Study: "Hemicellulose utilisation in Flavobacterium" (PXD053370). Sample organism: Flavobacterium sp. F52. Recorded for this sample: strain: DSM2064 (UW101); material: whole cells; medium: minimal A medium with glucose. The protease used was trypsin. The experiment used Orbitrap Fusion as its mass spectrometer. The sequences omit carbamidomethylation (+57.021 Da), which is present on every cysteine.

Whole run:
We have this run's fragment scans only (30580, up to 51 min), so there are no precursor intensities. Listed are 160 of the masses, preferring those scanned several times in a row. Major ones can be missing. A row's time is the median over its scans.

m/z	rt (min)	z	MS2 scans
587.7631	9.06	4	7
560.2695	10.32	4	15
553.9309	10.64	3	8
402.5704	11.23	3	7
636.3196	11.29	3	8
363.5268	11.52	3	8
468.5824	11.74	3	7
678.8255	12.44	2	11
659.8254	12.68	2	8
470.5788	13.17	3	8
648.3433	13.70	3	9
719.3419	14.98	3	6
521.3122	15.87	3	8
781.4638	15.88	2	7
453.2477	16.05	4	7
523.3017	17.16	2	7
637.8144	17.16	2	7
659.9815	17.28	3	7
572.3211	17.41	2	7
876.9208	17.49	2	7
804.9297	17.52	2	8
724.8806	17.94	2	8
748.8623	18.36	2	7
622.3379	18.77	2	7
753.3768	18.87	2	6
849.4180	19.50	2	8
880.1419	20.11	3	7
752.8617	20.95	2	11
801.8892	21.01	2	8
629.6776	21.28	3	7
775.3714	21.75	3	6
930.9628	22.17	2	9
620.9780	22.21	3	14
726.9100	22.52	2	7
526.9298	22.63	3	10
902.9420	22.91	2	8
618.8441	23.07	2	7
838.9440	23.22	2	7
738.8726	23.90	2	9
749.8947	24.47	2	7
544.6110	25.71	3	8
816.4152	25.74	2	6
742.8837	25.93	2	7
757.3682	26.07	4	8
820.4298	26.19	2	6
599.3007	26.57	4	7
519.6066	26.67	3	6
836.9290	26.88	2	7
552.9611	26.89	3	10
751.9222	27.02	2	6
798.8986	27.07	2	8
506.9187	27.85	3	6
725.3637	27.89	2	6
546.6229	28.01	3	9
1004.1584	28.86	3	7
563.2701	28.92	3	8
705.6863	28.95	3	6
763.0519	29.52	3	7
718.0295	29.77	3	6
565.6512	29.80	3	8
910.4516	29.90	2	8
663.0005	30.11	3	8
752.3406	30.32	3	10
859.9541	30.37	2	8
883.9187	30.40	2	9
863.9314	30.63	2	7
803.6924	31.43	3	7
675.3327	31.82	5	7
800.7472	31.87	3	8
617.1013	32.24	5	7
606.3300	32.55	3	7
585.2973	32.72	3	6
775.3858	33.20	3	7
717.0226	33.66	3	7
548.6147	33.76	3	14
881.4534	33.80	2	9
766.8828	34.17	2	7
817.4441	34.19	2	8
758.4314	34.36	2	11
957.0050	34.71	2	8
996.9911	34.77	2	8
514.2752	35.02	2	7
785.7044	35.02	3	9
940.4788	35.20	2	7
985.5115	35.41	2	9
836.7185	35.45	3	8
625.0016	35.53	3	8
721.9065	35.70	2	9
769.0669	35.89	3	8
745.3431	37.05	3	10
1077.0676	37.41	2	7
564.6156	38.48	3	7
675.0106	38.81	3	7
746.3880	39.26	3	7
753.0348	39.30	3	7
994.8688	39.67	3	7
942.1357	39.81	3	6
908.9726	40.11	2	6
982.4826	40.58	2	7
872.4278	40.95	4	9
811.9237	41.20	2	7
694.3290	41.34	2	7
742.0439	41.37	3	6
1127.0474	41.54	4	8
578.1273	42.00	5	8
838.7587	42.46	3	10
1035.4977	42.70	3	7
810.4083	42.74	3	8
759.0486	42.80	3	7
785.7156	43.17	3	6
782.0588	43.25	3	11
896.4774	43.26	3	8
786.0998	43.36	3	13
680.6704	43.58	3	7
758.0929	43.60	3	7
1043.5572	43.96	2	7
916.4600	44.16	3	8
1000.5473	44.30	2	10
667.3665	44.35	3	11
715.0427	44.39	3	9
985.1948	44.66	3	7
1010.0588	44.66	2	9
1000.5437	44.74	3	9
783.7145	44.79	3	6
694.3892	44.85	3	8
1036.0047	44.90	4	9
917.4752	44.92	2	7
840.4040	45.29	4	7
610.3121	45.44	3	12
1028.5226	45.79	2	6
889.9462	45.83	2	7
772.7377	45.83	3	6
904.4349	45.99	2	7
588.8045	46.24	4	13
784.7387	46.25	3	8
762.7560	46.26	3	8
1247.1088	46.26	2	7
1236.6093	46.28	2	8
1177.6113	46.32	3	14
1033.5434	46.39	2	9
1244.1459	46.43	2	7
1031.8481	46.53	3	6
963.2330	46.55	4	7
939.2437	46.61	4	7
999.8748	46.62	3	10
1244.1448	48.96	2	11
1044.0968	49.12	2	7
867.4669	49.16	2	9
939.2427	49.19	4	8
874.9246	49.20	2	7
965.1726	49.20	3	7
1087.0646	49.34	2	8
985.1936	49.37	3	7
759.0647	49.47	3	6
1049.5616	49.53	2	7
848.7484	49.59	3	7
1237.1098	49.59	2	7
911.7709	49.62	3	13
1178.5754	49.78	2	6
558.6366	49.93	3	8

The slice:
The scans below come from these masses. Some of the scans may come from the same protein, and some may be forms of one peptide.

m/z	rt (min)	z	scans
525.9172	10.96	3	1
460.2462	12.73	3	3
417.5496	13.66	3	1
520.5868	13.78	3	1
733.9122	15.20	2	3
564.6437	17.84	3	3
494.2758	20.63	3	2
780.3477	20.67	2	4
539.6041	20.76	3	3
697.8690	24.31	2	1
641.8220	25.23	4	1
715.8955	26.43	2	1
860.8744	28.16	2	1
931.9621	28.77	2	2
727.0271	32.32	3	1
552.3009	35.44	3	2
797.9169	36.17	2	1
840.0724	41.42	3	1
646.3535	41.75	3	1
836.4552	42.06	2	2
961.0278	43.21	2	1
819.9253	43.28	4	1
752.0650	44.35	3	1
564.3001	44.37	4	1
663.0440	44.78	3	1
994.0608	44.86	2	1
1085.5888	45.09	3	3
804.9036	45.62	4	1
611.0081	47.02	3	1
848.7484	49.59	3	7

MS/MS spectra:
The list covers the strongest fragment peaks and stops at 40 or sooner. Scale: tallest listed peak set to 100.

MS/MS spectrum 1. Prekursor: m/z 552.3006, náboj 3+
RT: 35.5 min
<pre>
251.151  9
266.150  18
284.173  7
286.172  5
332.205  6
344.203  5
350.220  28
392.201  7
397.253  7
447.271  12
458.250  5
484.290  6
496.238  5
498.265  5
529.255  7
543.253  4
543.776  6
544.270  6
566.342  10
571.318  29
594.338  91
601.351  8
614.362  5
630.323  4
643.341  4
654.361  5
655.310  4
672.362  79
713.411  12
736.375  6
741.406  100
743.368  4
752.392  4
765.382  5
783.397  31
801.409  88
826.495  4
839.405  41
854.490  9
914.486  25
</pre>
Candidate: HLVPFFIETSSLHK
How sure: almost certain, 99%
Protein: Ribosome maturation factor RimM (rimM, A0ABY0L9V9, Flavobacterium anhuiense)
Peaks accounted for: b2 251.151, y2 284.173, b3-H2O 332.205, b3 350.220, y7-H2O^2 392.201, y3 397.253, b4 447.271, y4 484.290, a5 566.342, y5 571.318, b5 594.338, y6-H2O 654.361, y6 672.362, a6 713.411, b6 741.406, y7-H2O 783.397, y7 801.409, a7 826.495, b7 854.490, y8 914.486

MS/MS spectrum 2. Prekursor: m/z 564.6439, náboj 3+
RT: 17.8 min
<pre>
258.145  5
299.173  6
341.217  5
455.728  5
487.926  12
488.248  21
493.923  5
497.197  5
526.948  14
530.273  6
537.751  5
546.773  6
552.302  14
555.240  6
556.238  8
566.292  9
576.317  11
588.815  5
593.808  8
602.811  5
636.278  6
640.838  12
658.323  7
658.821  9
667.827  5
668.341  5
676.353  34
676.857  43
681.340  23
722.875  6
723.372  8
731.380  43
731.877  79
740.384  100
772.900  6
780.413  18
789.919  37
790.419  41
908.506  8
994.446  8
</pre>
Candidate: LVQAEKDKVEYLEK
How sure: almost certain, 99%
Protein: XRE family transcriptional regulator (NU08_3868, A0A444VUP4, Flavobacterium anhuiense)
Peaks accounted for: y2-H2O 258.145, internal VQA 299.173, b3 341.217, y12^3 493.923, y13^3 526.948, y4 552.302, y9^2 576.317, y10^2 640.838, y11^2 676.353, y11^2 isotope 676.857, y5 681.340, y12-H2O^2 731.380, y12-NH3^2 731.877, y12^2 740.384, y6 780.413, y13^2 789.919, y13^2 isotope 790.419, y7 908.506

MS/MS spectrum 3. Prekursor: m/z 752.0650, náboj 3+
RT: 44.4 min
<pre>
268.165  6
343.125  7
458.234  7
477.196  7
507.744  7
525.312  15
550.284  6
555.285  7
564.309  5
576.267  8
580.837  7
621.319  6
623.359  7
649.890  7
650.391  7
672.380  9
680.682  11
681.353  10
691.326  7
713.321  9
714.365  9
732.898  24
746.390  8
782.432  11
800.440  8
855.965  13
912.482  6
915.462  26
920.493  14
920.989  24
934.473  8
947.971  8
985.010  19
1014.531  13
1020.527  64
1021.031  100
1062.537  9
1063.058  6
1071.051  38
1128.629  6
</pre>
Candidate: LTAEEFVHSILVDQFHIQK
How sure: almost certain, 99%
Peaks accounted for: b3-H2O 268.165, y7^2 458.234, internal AEEF 477.196, b9^2 507.744, y4 525.312, b10-H2O^2 555.285, y9^2 564.309, y5 672.380, y17^3 680.682, b6 691.326, y18^3 714.365, y12^2 732.898, parent-NH3^3 746.390, y13^2 782.432, y6 800.440, y14^2 855.965, y7 915.462, y15^2 920.493, y15^2 isotope 920.989, y16^2 985.010, y8 1014.531, y17^2 1020.527, y17^2 isotope 1021.031, y18-NH3^2 1062.537, y18^2 1071.051

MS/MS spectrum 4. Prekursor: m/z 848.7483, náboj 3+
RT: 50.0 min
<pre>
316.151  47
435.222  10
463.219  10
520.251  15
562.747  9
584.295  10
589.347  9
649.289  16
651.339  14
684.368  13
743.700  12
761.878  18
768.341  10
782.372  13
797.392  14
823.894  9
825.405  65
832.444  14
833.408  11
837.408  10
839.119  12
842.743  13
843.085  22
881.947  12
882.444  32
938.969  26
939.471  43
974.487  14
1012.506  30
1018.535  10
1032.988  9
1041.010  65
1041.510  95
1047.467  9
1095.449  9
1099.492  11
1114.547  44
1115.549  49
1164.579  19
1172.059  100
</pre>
Candidate: TVDFGFNLGAGYHFTDNVSVNLR with an M+1 precursor
How sure: highly likely, 90%
Peaks accounted for: b3 316.151, a4 435.222, b4 463.219, y11^2 651.339, y15^2 825.405, parent-NH3^3 842.743, parent-NH3^3 isotope 843.085, y16^2 881.947, y16^2 isotope 882.444, y17^2 938.969, y17^2 isotope 939.471, y18^2 1012.506, y19^2 1041.010, y19^2 isotope 1041.510, y20^2 1114.547, y21^2 1172.059

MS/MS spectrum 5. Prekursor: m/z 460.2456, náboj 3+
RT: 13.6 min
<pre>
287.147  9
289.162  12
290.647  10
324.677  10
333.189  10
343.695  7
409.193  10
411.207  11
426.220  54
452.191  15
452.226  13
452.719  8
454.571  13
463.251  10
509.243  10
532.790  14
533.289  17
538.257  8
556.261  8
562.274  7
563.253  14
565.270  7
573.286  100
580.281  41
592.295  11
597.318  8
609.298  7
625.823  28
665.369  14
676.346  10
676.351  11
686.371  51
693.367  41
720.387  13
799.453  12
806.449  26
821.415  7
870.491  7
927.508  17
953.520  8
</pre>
Candidate: KGEHGALLFHNR
How sure: highly likely, 90%
Protein: Ribokinase-like domain-containing protein (NU08_0731, A0A444W232, Flavobacterium anhuiense)
Peaks accounted for: y4^2 287.147, y2 289.162, b6^2 290.647, y5^2 343.695, y3-NH3 409.193, y3 426.220, b4 452.226, parent-NH3^3 454.571, b5 509.243, y9^2 532.790, y9^2 isotope 533.289, y4-NH3 556.261, b6-H2O 562.274, b6-NH3 563.253, y4 573.286, b6 580.281, y10^2 597.318, y11^2 625.823, a7 665.369, b7-NH3 676.346, y5 686.371, b7 693.367, y6 799.453, b8 806.449, y7 870.491, y8 927.508, b9 953.520

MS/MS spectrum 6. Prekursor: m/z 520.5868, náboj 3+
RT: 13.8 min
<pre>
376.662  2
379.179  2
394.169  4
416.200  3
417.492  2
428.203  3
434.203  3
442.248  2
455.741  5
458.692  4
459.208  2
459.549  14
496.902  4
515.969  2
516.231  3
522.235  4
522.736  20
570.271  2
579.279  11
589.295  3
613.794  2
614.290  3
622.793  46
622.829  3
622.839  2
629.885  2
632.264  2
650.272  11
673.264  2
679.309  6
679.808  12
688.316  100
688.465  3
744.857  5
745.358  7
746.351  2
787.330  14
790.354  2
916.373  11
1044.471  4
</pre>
Candidate: AIMSIKEHESGSDR
How sure: about even, 50%
Competing matches: AIMSLKEHESGSDR - less likely, 25%; ALMSIKEHESGSDR - less likely, 25%
Protein: 3-deoxy-manno-octulosonate cytidylyltransferase (kpsU, A0A2N9PDI5, Flavobacterium columnare)
Peaks accounted for (first sequence): y7^2 394.169, y4 434.203, b8^2 455.741, y8^2 458.692, y9^2 522.736, y10-H2O^2 570.271, y10^2 579.279, y11-H2O^2 613.794, y11-H2O^2 isotope 614.290, y11^2 622.793, y6-H2O 632.264, y6 650.272, y12-H2O^2 679.309, y12-NH3^2 679.808, y12^2 688.316, y13^2 744.857, y13^2 isotope 745.358, y7 787.330, y8 916.373, y9 1044.471

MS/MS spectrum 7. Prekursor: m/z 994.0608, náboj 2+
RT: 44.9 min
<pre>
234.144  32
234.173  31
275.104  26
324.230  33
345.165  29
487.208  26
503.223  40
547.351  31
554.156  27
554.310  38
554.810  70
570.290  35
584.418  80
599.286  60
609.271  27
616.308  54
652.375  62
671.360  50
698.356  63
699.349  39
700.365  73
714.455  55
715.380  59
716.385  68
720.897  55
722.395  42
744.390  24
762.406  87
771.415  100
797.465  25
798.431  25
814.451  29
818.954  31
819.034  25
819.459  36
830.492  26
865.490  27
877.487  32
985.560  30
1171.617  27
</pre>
Candidate: RIPVADNVIEYAVTLVSK
How sure: highly likely, 90%
Protein: ATPase RavA (ravA_2, A0AAC9CY01, Flavobacterium anhuiense)
Peaks accounted for: y2 234.144, y5 547.351, b10^2 554.310, b6 652.375, b12^2 671.360, b13^2 720.897, b14-H2O^2 762.406, b14^2 771.415, b15-H2O^2 818.954, b15-NH3^2 819.459, b8 865.490, b16^2 877.487, parent-NH3^2 985.560
Likely co-fragmented peptide: LSGMNLVVNDLDMPLIIK (2+, m/z 993.04): b5 503.223, b6 616.308, y6 714.455, b7 715.380, b8 814.451

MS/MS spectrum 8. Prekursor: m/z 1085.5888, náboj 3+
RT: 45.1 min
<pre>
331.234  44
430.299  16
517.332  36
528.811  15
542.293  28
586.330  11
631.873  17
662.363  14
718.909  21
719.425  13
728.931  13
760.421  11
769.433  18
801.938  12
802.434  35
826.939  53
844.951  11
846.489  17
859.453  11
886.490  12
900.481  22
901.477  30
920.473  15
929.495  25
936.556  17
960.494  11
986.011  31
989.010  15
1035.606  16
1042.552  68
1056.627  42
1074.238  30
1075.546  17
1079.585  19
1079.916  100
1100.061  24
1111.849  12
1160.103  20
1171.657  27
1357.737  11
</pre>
Candidate: EKGNIPIAIVATAGTTDFGNIDPLSEISVLAK
How sure: almost certain, 99%
Peaks accounted for: y3 331.234, y4 430.299, y5 517.332, y10^2 528.811, b5 542.293, y11^2 586.330, b15^2 718.909, b16-H2O^2 760.421, b16^2 769.433, y15^2 801.938, b17^2 826.939, y8 846.489, y16^2 859.453, b18^2 900.481, y17-NH3^2 901.477, b19-NH3^2 920.473, b9 936.556, y18^2 960.494, b20^2 986.011, y19^2 989.010, b10 1035.606, b21^2 1042.552, y10 1056.627, parent-H2O^3 1079.585, parent-NH3^3 1079.916, b22^2 1100.061, y23^2 1160.103, y11 1171.657

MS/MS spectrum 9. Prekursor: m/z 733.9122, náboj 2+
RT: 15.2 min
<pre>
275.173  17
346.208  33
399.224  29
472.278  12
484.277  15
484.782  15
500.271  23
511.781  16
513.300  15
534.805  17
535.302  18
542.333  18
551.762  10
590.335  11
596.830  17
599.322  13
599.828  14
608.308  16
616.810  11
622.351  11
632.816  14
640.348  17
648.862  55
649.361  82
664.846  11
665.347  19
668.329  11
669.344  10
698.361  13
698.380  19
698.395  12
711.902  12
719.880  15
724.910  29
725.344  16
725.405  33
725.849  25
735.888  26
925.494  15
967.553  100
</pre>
Candidate: AVVETPKAEPVAQK
How sure: almost certain, 99%
Peaks accounted for: y2 275.173, y3 346.208, b4 399.224, a5 472.278, y9^2 484.277, y9^2 isotope 484.782, b5 500.271, b10^2 511.781, y10^2 534.805, y10^2 isotope 535.302, y5 542.333, b12^2 596.830, y11^2 599.322, y11^2 isotope 599.828, internal PKAEPV 622.351, y12-NH3^2 640.348, y12^2 648.862, y12^2 isotope 649.361, y13^2 698.395, parent-H2O^2 724.910, parent-NH3^2 725.405, b9 925.494, y9 967.553

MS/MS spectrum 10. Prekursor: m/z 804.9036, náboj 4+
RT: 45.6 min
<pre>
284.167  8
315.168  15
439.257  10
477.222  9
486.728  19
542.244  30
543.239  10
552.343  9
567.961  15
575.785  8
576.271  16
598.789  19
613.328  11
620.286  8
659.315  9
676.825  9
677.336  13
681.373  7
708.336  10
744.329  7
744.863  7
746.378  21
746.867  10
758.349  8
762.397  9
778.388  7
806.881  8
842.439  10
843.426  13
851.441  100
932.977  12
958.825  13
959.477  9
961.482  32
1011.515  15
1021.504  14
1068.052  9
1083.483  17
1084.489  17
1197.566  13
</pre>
Candidate: GGDITYHGPGQIVGYPILDLENFFTDIHK
How sure: highly likely, 90%
Protein: Octanoyltransferase (lipB, A0AA94JPZ5, Flavobacterium columnare)
Peaks accounted for: y2 284.167, b11^2 542.244, y14^3 567.961, y9^2 575.785, b12^2 598.789, y5 613.328, b14^2 676.825, internal PILDLE 681.373, b7 744.329, y12^2 746.378, b16^2 806.881, y14-H2O^2 842.439, y14^2 851.441, y15^2 932.977, y25^3 958.825, y16^2 961.482, y8 1021.504, b11 1083.483, b11 isotope 1084.489

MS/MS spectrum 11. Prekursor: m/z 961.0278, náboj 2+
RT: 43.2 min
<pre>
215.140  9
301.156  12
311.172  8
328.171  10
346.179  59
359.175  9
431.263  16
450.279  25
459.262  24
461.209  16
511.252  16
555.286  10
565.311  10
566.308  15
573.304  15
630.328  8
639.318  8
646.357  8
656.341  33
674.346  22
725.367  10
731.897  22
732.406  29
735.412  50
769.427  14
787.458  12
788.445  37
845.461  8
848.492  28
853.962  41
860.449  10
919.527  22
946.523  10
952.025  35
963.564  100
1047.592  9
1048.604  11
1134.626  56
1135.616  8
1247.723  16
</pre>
Candidate: TLMINTLSQALGLDFKR
How sure: almost certain, 99%
Protein: ATPase RavA (ravA_2, A0AAC9CY01, Flavobacterium anhuiense)
Peaks accounted for: b2 215.140, b3-H2O 328.171, b3 346.179, internal MIN 359.175, y3 450.279, b4 459.262, b5-H2O 555.286, y4 565.311, b5 573.304, a6 646.357, b6-H2O 656.341, b6 674.346, y13^2 731.897, y6 735.412, b7-H2O 769.427, y14^2 788.445, y15-NH3^2 845.461, y7 848.492, y15^2 853.962, y8 919.527, parent-H2O^2 952.025, y9 1047.592, y9 isotope 1048.604, y10 1134.626, y11 1247.723

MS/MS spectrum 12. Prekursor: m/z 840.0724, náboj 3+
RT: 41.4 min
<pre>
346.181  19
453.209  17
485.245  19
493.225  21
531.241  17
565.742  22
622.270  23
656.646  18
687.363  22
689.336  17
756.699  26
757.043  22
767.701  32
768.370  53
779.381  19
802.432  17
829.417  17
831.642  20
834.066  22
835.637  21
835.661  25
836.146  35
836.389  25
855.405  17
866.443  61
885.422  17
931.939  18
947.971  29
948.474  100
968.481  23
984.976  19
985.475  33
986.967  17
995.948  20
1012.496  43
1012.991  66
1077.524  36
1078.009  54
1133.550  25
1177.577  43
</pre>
Candidate: unidentified

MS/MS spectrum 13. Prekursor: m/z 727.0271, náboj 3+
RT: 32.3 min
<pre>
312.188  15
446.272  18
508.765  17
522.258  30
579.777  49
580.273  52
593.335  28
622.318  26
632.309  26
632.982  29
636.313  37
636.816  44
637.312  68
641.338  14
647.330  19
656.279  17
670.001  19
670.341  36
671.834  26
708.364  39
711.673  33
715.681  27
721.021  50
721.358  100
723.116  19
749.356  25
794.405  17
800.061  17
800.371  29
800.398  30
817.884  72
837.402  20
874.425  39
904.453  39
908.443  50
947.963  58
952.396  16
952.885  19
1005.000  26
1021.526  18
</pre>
Candidate: GNLFLHSHHDLAEDFGITR
How sure: almost certain, 99%
Peaks accounted for: y4 446.272, b9^2 522.258, b10^2 579.777, b10^2 isotope 580.273, y5 593.335, y16^3 632.309, b11^2 636.313, b11^2 isotope 636.816, y11^2 637.312, y17^3 670.001, y17^3 isotope 670.341, b12^2 671.834, y6 708.364, parent-H2O^3 721.021, parent-NH3^3 721.358, y13^2 749.356, y14^2 817.884, y7 837.402, y15^2 874.425, y8 908.443, y16^2 947.963, y9 1021.526

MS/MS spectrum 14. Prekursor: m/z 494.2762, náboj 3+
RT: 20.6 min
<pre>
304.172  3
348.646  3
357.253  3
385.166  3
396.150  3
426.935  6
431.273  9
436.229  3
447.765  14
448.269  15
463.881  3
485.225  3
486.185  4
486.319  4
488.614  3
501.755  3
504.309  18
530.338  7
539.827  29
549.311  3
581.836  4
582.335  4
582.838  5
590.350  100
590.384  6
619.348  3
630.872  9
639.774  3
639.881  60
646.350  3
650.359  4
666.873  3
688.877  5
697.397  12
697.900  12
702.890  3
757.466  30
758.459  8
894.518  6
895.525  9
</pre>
Candidate: SDVTAIHNLVQKR
How sure: almost certain, 99%
Protein: ATPase RavA (ravA_2, A0AAC9CY01, Flavobacterium anhuiense)
Peaks accounted for: b4-H2O 385.166, y3 431.273, internal AIHN 436.229, y7^2 447.765, y7^2 isotope 448.269, y8^2 504.309, y4 530.338, y9^2 539.827, y10-NH3^2 581.836, y10-NH3^2 isotope 582.335, y10-NH3^2 2nd isotope 582.838, y10^2 590.350, y11-H2O^2 630.872, y11^2 639.881, y12-NH3^2 688.877, y12^2 697.397, y12^2 isotope 697.900, y6 757.466, y7 894.518

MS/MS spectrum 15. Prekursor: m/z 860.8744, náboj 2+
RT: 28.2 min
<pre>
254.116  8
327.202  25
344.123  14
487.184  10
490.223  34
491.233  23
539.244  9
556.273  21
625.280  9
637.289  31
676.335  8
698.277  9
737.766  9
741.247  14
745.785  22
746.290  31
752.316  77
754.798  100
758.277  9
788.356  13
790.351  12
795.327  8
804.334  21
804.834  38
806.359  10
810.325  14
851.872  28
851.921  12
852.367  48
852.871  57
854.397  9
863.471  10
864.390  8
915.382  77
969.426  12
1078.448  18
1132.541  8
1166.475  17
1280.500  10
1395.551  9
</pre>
Candidate: IVNGGDSYYDFGEER
How sure: almost certain, 99%
Peaks accounted for: b3 327.202, y4 490.223, b6-NH3 539.244, b6 556.273, y5 637.289, y13-H2O^2 745.785, y13-NH3^2 746.290, y6 752.316, y13^2 754.798, b8-H2O 788.356, y14-H2O^2 795.327, y14^2 804.334, y14^2 isotope 804.834, b8 806.359, parent-H2O^2 851.872, parent-NH3^2 852.367, parent-NH3^2 isotope 852.871, y7 915.382, b9 969.426, y8 1078.448, y10 1280.500

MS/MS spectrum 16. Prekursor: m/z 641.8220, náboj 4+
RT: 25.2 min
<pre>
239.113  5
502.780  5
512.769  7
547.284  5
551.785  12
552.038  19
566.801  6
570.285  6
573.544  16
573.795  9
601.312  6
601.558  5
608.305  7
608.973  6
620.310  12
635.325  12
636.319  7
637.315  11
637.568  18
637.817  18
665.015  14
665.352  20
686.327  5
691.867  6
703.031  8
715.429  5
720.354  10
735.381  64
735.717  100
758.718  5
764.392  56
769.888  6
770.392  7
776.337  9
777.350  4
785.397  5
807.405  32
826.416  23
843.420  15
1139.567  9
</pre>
Candidate: SGESPNPDRELIHESLRTEIER
How sure: highly likely, 90%
Protein: RNA polymerase sigma factor SigA (sigA, A0A0X8BZV9, Flavobacterium columnare)
Peaks accounted for: y9^2 566.801, y19^4 573.544, y19^4 isotope 573.795, y10^2 635.325, parent-H2O^4 637.315, parent-NH3^4 637.568, parent-NH3^4 isotope 637.817, y16^3 665.015, y16^3 isotope 665.352, y11^2 691.867, y17^3 703.031, y18^3 735.381, y18^3 isotope 735.717, y19^3 764.392, y20^3 807.405, y21^3 826.416

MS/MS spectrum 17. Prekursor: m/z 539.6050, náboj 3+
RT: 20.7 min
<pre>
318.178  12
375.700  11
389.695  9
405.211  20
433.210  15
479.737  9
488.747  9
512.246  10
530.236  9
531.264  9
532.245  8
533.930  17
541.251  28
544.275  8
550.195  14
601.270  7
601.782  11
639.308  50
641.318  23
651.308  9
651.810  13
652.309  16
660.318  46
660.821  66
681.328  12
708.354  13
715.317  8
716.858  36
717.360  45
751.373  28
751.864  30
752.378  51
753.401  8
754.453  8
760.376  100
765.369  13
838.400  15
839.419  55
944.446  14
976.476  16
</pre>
Candidate: PSITQNHSLSFSGGGK
How sure: highly likely, 90%
Protein: TonB-dependent receptor, plug (NU08_2201, A0A444VYC0, Flavobacterium anhuiense)
Peaks accounted for: y4 318.178, b7^2 389.695, y5 405.211, b8^2 433.210, y10-H2O^2 479.737, y10^2 488.747, parent-NH3^3 533.930, y7 639.308, b6 641.318, y13-H2O^2 651.308, y13-NH3^2 651.810, y13-NH3^2 isotope 652.309, y13^2 660.318, y13^2 isotope 660.821, y14-NH3^2 708.354, y14^2 716.858, y14^2 isotope 717.360, y15-H2O^2 751.373, y15-NH3^2 751.864, y15^2 760.376, y9 839.419, y10 976.476

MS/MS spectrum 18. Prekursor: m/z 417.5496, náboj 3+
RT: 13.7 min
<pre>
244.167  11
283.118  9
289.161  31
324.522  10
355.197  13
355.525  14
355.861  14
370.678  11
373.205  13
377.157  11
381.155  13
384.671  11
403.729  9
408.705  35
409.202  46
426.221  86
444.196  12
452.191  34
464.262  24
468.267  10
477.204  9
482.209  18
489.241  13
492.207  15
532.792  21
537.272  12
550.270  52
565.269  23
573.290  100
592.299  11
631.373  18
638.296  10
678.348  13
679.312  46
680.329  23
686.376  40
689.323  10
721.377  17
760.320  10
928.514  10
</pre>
Against scan 5, this peptide measures about 128.09 Da lighter. The peaks in common include that scan's y2, y3, y4, y5 and y9^2. Moved by the same mass: that scan's b5 to 381.155 (b4 here), b6 to 452.191 (b5 here), b7 to 565.269 (b6 here), b8 to 678.348 (b7 here).
Candidate: GEHGALLFHNR
How sure: almost certain, 99%
Protein: Ribokinase-like domain-containing protein (NU08_0731, A0A444W232, Flavobacterium anhuiense)
Peaks accounted for: y2 289.161, b4 381.155, y3-NH3 409.202, y3 426.221, b5 452.191, y8^2 464.262, y9^2 532.792, b6 565.269, y4 573.290, b7 678.348, y5 686.376

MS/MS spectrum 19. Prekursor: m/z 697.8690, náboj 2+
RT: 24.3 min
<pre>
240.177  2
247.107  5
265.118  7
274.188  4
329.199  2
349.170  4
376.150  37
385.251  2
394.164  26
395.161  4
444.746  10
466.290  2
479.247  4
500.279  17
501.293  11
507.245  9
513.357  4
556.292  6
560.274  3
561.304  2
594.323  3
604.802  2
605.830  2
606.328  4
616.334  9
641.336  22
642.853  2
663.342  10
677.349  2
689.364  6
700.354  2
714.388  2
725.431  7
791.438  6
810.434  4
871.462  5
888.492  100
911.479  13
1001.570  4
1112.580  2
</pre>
Candidate: YTEIPKYPEVR
How sure: almost certain, 99%
Peaks accounted for: b2-H2O 247.107, b2 265.118, y2 274.188, b3-H2O 376.150, b3 394.164, y7^2 444.746, a4 479.247, y4 500.279, y8^2 501.293, b4 507.245, y10^2 616.334, y5 663.342, parent-NH3^2 689.364, b6-H2O 714.388, y6 791.438, y7-NH3 871.462, y7 888.492, y8 1001.570

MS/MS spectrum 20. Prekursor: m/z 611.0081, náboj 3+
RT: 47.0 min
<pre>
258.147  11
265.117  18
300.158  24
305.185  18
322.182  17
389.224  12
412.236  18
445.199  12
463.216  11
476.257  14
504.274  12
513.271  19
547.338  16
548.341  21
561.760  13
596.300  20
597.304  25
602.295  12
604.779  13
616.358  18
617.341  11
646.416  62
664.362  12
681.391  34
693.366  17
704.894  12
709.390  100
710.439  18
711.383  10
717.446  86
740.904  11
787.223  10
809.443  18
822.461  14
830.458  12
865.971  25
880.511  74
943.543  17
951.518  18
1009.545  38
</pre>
Candidate: IPVADNVIEYAVTLVSK
How sure: highly likely, 90%
Protein: ATPase RavA (ravA_2, A0AAC9CY01, Flavobacterium anhuiense)
Peaks accounted for: internal EYAV 463.216, y5 547.338, internal PVADNV 596.300, y6 646.416, a7 681.391, b7 709.390, y7 717.446, b8 822.461, y8 880.511, b9 951.518, y9 1009.545

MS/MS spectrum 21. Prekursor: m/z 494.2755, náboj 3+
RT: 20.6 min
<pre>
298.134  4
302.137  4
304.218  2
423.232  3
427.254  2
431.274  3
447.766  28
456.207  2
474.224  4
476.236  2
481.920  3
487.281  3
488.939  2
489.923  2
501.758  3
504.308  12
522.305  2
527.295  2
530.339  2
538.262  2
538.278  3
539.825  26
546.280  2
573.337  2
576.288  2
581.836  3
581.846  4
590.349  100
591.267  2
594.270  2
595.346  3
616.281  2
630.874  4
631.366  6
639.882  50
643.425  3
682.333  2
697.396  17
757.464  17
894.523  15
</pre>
Same precursor as scan 14 and at about the same time. Recurring here: scan 14's y6, y7, y7^2, y8^2, y9^2, y10^2, y11^2 and y12^2.
Candidate: SDVTAIHNLVQKR
How sure: almost certain, 99%
Protein: ATPase RavA (ravA_2, A0AAC9CY01, Flavobacterium anhuiense)
Peaks accounted for: b3 302.137, internal TAIH 423.232, y3 431.274, y7^2 447.766, b5-H2O 456.207, b5 474.224, y8^2 504.308, y4 530.339, y9^2 539.825, y10-NH3^2 581.836, y10^2 590.349, y11-H2O^2 630.874, y11-NH3^2 631.366, y11^2 639.882, y5 643.425, y12^2 697.396, y6 757.464, y7 894.523

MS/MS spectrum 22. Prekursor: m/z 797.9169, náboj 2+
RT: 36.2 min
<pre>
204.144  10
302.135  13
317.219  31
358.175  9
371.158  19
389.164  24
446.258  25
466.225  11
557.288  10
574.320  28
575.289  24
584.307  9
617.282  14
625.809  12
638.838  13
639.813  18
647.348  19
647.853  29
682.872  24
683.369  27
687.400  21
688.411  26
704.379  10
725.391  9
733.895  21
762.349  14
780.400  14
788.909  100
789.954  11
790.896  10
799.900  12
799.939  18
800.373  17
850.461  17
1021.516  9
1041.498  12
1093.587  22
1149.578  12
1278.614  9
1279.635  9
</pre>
Candidate: ETASLDKYLQEIGK
How sure: almost certain, 99%
Protein: RNA polymerase sigma factor SigA (sigA, A0A0X8BZV9, Flavobacterium columnare)
Peaks accounted for: b3 302.135, y3 317.219, b4-H2O 371.158, b4 389.164, y4 446.258, y5-NH3 557.288, y5 574.320, b10^2 575.289, b6 617.282, y11-NH3^2 638.838, b11^2 639.813, y11^2 647.348, y11^2 isotope 647.853, y12^2 682.872, y12^2 isotope 683.369, y6 687.400, parent-H2O^2 788.909, y7 850.461, b9 1021.516, y9 1093.587, b10 1149.578, b11 1278.614

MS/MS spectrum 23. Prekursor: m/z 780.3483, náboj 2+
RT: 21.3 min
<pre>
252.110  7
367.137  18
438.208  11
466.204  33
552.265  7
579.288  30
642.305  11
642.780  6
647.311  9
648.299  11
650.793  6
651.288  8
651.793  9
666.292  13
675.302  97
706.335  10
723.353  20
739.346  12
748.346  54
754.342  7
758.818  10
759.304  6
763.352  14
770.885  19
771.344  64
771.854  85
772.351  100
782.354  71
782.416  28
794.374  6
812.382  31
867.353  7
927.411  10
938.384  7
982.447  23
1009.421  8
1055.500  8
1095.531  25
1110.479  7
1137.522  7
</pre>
Candidate: EM(ox)LDKDPYFEEK
How sure: almost certain, 99%
Peaks accounted for: y4 552.265, y10^2 642.305, b10^2 642.780, parent-CH4SO^2 748.346, parent-H2O^2 771.344, y6-H2O 794.374, y6 812.382, y7 927.411, y8 1055.500

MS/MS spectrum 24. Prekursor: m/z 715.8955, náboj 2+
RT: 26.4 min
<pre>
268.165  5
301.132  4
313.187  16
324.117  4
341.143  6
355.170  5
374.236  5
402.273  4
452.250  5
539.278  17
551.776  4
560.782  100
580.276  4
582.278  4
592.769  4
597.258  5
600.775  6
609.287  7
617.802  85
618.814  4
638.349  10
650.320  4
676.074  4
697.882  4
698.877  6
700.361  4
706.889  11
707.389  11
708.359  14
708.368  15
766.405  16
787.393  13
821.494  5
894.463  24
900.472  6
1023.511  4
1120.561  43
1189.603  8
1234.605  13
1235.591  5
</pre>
Candidate: KLSTTLSYYNIK
How sure: highly likely, 90%
Peaks accounted for: y3 374.236, y5 700.361, parent-H2O^2 706.889, parent-NH3^2 707.389, y6 787.393, y7 900.472, y10 1189.603
Likely co-fragmented peptide: VVNPEQQVSASFK (2+, m/z 716.87): b3 313.187, y4 452.250, b5 539.278, y6 638.349, y7 766.405, b8 894.463, y10 1120.561

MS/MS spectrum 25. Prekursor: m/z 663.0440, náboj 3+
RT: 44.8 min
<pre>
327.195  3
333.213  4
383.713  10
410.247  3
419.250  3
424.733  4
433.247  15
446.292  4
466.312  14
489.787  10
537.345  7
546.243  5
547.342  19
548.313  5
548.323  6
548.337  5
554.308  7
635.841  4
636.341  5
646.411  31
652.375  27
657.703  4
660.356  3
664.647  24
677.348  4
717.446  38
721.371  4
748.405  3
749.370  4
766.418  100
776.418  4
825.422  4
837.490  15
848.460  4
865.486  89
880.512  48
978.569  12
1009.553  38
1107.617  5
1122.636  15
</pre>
The same neutral mass as scan 7, in a different charge state and at about the same time. Recurring here: scan 7's b6, b8, b10^2 and y5.
Candidate: RIPVADNVIEYAVTLVSK
How sure: almost certain, 99%
Protein: ATPase RavA (ravA_2, A0AAC9CY01, Flavobacterium anhuiense)
Peaks accounted for: y3 333.213, b7^2 383.713, b8-NH3^2 424.733, b8^2 433.247, y4 446.292, b4 466.312, b9^2 489.787, b5 537.345, y5 547.342, b10^2 554.308, b11^2 635.841, b11^2 isotope 636.341, y6 646.411, b6 652.375, y7 717.446, b7-H2O 748.405, b7 766.418, a8 837.490, b8-NH3 848.460, b8 865.486, y8 880.512, b9 978.569, y9 1009.553, b10 1107.617, y10 1122.636

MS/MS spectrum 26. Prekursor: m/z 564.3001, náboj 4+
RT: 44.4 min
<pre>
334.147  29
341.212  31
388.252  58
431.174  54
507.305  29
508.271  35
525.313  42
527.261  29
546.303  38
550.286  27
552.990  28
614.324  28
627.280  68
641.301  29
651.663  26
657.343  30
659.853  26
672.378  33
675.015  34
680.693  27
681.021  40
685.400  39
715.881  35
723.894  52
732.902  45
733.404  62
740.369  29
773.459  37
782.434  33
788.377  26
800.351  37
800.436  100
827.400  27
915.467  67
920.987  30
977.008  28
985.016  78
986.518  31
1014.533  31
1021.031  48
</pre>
The same neutral mass as scan 3, at another charge and at about the same time. The peaks in common include that scan's y5, y6, y7, y8, y12^2, y13^2, y16^2 and y17^3.
Candidate: LTAEEFVHSILVDQFHIQK
How sure: almost certain, 99%
Peaks accounted for: y3 388.252, internal TAEE 431.174, y4-H2O 507.305, y4 525.313, y5 672.378, y17^3 680.693, y12-H2O^2 723.894, y12^2 732.902, y12^2 isotope 733.404, y13^2 782.434, y6 800.436, y7 915.467, y16^2 985.016, y8 1014.533

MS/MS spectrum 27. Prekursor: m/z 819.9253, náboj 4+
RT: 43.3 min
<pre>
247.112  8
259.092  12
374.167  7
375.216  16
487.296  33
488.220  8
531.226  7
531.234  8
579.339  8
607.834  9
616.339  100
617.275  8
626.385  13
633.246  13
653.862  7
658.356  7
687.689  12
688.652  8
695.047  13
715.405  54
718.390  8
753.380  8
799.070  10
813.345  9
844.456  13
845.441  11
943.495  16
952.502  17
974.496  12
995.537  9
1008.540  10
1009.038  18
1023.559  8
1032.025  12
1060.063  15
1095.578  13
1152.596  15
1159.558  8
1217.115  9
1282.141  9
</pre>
Candidate: ETASLDKYLQEIGKVDLITADEEVELAQR
How sure: highly likely, 90%
Protein: RNA polymerase sigma factor SigA (sigA, A0A0X8BZV9, Flavobacterium columnare)
Peaks accounted for: internal EE 259.092, y4 487.296, y5 616.339, b6 617.275, y6 715.405, y7 844.456, y17^2 943.495, b17^2 952.502, b18^2 1009.038, b21^2 1152.596, y10 1159.558, b22^2 1217.115

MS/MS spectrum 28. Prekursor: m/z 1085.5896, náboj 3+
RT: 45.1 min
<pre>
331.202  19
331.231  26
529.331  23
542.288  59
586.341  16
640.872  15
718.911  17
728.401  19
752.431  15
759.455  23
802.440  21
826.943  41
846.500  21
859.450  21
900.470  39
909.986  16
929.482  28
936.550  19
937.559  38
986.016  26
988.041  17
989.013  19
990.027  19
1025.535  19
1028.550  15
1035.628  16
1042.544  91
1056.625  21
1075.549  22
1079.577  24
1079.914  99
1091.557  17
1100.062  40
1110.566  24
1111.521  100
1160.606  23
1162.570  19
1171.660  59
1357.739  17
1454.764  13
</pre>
Same precursor as scan 8 and at about the same time. Shared peaks include scan 8's b22^2, y3, y8, y10, y11, y11^2, y16^2 and y19^2.
Candidate: EKGNIPIAIVATAGTTDFGNIDPLSEISVLAK
How sure: highly likely, 90%
Peaks accounted for: y3 331.231, b5 542.288, y11^2 586.341, b15^2 718.911, y14^2 728.401, b7 752.431, y7 759.455, b17^2 826.943, y8 846.500, y16^2 859.450, b18^2 900.470, y17^2 909.986, b9 936.550, b20^2 986.016, y19^2 989.013, b10 1035.628, b21^2 1042.544, y10 1056.625, parent-H2O^3 1079.577, parent-NH3^3 1079.914, b22-NH3^2 1091.557, b22^2 1100.062, y22^2 1110.566, y11 1171.660

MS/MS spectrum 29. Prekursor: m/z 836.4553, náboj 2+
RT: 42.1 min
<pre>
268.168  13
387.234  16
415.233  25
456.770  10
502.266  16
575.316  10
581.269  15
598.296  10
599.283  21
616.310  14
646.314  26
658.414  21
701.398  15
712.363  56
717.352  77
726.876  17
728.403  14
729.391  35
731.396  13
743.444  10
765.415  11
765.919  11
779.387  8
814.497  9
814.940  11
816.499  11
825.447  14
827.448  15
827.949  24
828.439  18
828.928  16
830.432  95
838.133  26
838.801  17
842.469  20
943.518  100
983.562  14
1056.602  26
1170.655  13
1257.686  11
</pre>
Candidate: GPIFSNIILADEINR
How sure: almost certain, 99%
Protein: ATPase RavA (ravA_2, A0AAC9CY01, Flavobacterium anhuiense)
Peaks accounted for: b3 268.168, b4 415.233, b5 502.266, b6-H2O 598.296, b6-NH3 599.283, b6 616.310, y5 646.314, a7 701.398, b7-NH3 712.363, y6 717.352, b7 729.391, b8-NH3 825.447, parent-H2O^2 827.448, parent-NH3^2 827.949, y7 830.432, b8 842.469, y8 943.518, y9 1056.602, y10 1170.655, y11 1257.686

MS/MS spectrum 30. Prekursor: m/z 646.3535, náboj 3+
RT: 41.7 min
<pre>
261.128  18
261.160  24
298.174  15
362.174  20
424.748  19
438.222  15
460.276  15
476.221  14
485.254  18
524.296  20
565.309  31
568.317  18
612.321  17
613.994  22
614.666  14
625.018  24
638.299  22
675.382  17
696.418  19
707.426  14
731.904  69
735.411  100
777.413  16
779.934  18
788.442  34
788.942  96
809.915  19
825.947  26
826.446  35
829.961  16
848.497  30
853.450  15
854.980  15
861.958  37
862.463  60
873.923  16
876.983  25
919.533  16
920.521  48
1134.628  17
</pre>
Compared with scan 11, this peptide measures about 16.00 Da heavier. Recurring here: that scan's y4, y6, y7, y8, y10, y13^2 and y14^2. Moved by the same mass, divided by the ion's charge: that scan's b3 to 362.174, y15^2 to 861.958.
Candidate: TLM(ox)INTLSQALGLDFKR
How sure: almost certain, 99%
Protein: ATPase RavA (ravA_2, A0AAC9CY01, Flavobacterium anhuiense)
Peaks accounted for: internal LM(ox) 261.128, b3-CH4SO 298.174, b3 362.174, y7^2 424.748, y8^2 460.276, y9^2 524.296, y4 565.309, parent-CH4SO^3 625.018, y13^2 731.904, y6 735.411, y14-NH3^2 779.934, y14^2 788.442, y15-CH4SO^2 829.961, y7 848.497, y15-NH3^2 853.450, y15^2 861.958, y15^2 isotope 862.463, y8 919.533, y10 1134.628

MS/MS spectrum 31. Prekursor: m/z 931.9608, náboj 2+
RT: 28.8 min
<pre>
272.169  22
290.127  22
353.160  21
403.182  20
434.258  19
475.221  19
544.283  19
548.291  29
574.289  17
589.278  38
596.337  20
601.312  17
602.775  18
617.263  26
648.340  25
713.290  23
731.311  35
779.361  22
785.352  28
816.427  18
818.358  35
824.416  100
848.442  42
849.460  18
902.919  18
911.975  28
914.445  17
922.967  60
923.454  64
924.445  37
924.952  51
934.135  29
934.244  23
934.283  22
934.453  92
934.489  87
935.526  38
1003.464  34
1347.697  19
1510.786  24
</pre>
Candidate: SQHYTNSIAAELNSSIK
How sure: highly likely, 90%
Peaks accounted for: b3 353.160, y4 434.258, b5 617.263, b6-H2O 713.290, b6 731.311, b7 818.358, y15^2 824.416, parent-H2O^2 922.967, parent-NH3^2 923.454, y13 1347.697, y14 1510.786

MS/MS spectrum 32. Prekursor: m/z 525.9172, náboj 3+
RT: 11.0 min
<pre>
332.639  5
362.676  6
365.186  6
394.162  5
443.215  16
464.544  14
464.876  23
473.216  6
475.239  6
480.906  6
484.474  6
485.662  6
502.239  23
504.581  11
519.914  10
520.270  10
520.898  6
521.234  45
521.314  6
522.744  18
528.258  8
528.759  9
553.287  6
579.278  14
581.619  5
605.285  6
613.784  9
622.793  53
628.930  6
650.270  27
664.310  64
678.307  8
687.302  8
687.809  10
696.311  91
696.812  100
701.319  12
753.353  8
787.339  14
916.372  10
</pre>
Candidate: AIM(ox)SIKEHESGSDR
How sure: about even, 50%
Competing matches: AIM(ox)SLKEHESGSDR - less likely, 25%; ALM(ox)SIKEHESGSDR - less likely, 25%
Protein: 3-deoxy-manno-octulosonate cytidylyltransferase (kpsU, A0A2N9PDI5, Flavobacterium columnare)
Peaks accounted for (first sequence): y7^2 394.162, y12^3 464.544, y12^3 isotope 464.876, y13^3 502.239, parent-CH4SO^3 504.581, parent-H2O^3 519.914, y5 521.234, y9^2 522.744, b9^2 528.258, b9^2 isotope 528.759, y10^2 579.278, y11-H2O^2 613.784, y11^2 622.793, y6 650.270, y12-CH4SO^2 664.310, y12-H2O^2 687.302, y12-NH3^2 687.809, y12^2 696.311, y12^2 isotope 696.812, b13^2 701.319, y7 787.339, y8 916.372

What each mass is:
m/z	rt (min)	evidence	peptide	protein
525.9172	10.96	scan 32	AIM(ox)SIKEHESGSDR (I or L uncertain)	kpsU
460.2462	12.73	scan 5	KGEHGALLFHNR	Ribokinase-like domain-containing protein (A0A444W232)
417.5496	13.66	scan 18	GEHGALLFHNR	Ribokinase-like domain-containing protein (A0A444W232)
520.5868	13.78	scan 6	AIMSIKEHESGSDR (I or L uncertain)	kpsU
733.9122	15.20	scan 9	AVVETPKAEPVAQK	-
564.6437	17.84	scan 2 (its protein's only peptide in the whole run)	LVQAEKDKVEYLEK	XRE family transcriptional regulator (A0A444VUP4) (rests on one peptide)
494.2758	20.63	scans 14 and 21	SDVTAIHNLVQKR	ATPase RavA (A0AAC9CY01)
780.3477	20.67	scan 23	EM(ox)LDKDPYFEEK	-
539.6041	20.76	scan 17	PSITQNHSLSFSGGGK	TonB-dependent receptor, plug (A0A444VYC0)
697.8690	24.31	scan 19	YTEIPKYPEVR	-
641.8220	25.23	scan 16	SGESPNPDRELIHESLRTEIER	sigA
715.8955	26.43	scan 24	KLSTTLSYYNIK	-
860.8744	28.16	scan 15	IVNGGDSYYDFGEER	-
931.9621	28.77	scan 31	SQHYTNSIAAELNSSIK	-
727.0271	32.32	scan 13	GNLFLHSHHDLAEDFGITR	-
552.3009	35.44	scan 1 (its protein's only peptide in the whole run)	HLVPFFIETSSLHK	rimM (rests on one peptide)
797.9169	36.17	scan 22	ETASLDKYLQEIGK	sigA
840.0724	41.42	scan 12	no label	-
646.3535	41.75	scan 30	TLM(ox)INTLSQALGLDFKR	ATPase RavA (A0AAC9CY01)
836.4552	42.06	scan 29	GPIFSNIILADEINR	ATPase RavA (A0AAC9CY01)
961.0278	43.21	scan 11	TLMINTLSQALGLDFKR	ATPase RavA (A0AAC9CY01)
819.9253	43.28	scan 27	ETASLDKYLQEIGKVDLITADEEVELAQR	sigA
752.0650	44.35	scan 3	LTAEEFVHSILVDQFHIQK	-
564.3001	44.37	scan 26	LTAEEFVHSILVDQFHIQK	-
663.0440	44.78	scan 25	RIPVADNVIEYAVTLVSK	ATPase RavA (A0AAC9CY01)
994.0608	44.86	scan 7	RIPVADNVIEYAVTLVSK	ATPase RavA (A0AAC9CY01)
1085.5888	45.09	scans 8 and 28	EKGNIPIAIVATAGTTDFGNIDPLSEISVLAK	-
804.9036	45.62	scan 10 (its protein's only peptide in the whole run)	GGDITYHGPGQIVGYPILDLENFFTDIHK	lipB (rests on one peptide)
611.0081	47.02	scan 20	IPVADNVIEYAVTLVSK	ATPase RavA (A0AAC9CY01)
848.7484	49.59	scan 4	TVDFGFNLGAGYHFTDNVSVNLR with an M+1 precursor	-

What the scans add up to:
- Scans 5 and 18: 2 peptides of Ribokinase-like domain-containing protein (NU08_0731, A0A444W232, Flavobacterium anhuiense). These scans cover residues 206-217 of its 307 residues.
- Scans 7, 11, 14, 20, 21, 25, 29 and 30: 5 peptides of ATPase RavA (ravA_2, A0AAC9CY01, Flavobacterium anhuiense). These scans cover residues 2-14, 56-72, 101-115 and 218-235 of its 317 residues.
- Scans 16, 22 and 27: 3 peptides of RNA polymerase sigma factor SigA (sigA, A0A0X8BZV9, Flavobacterium columnare). These scans cover residues 14-42 and 200-221 of its 287 residues.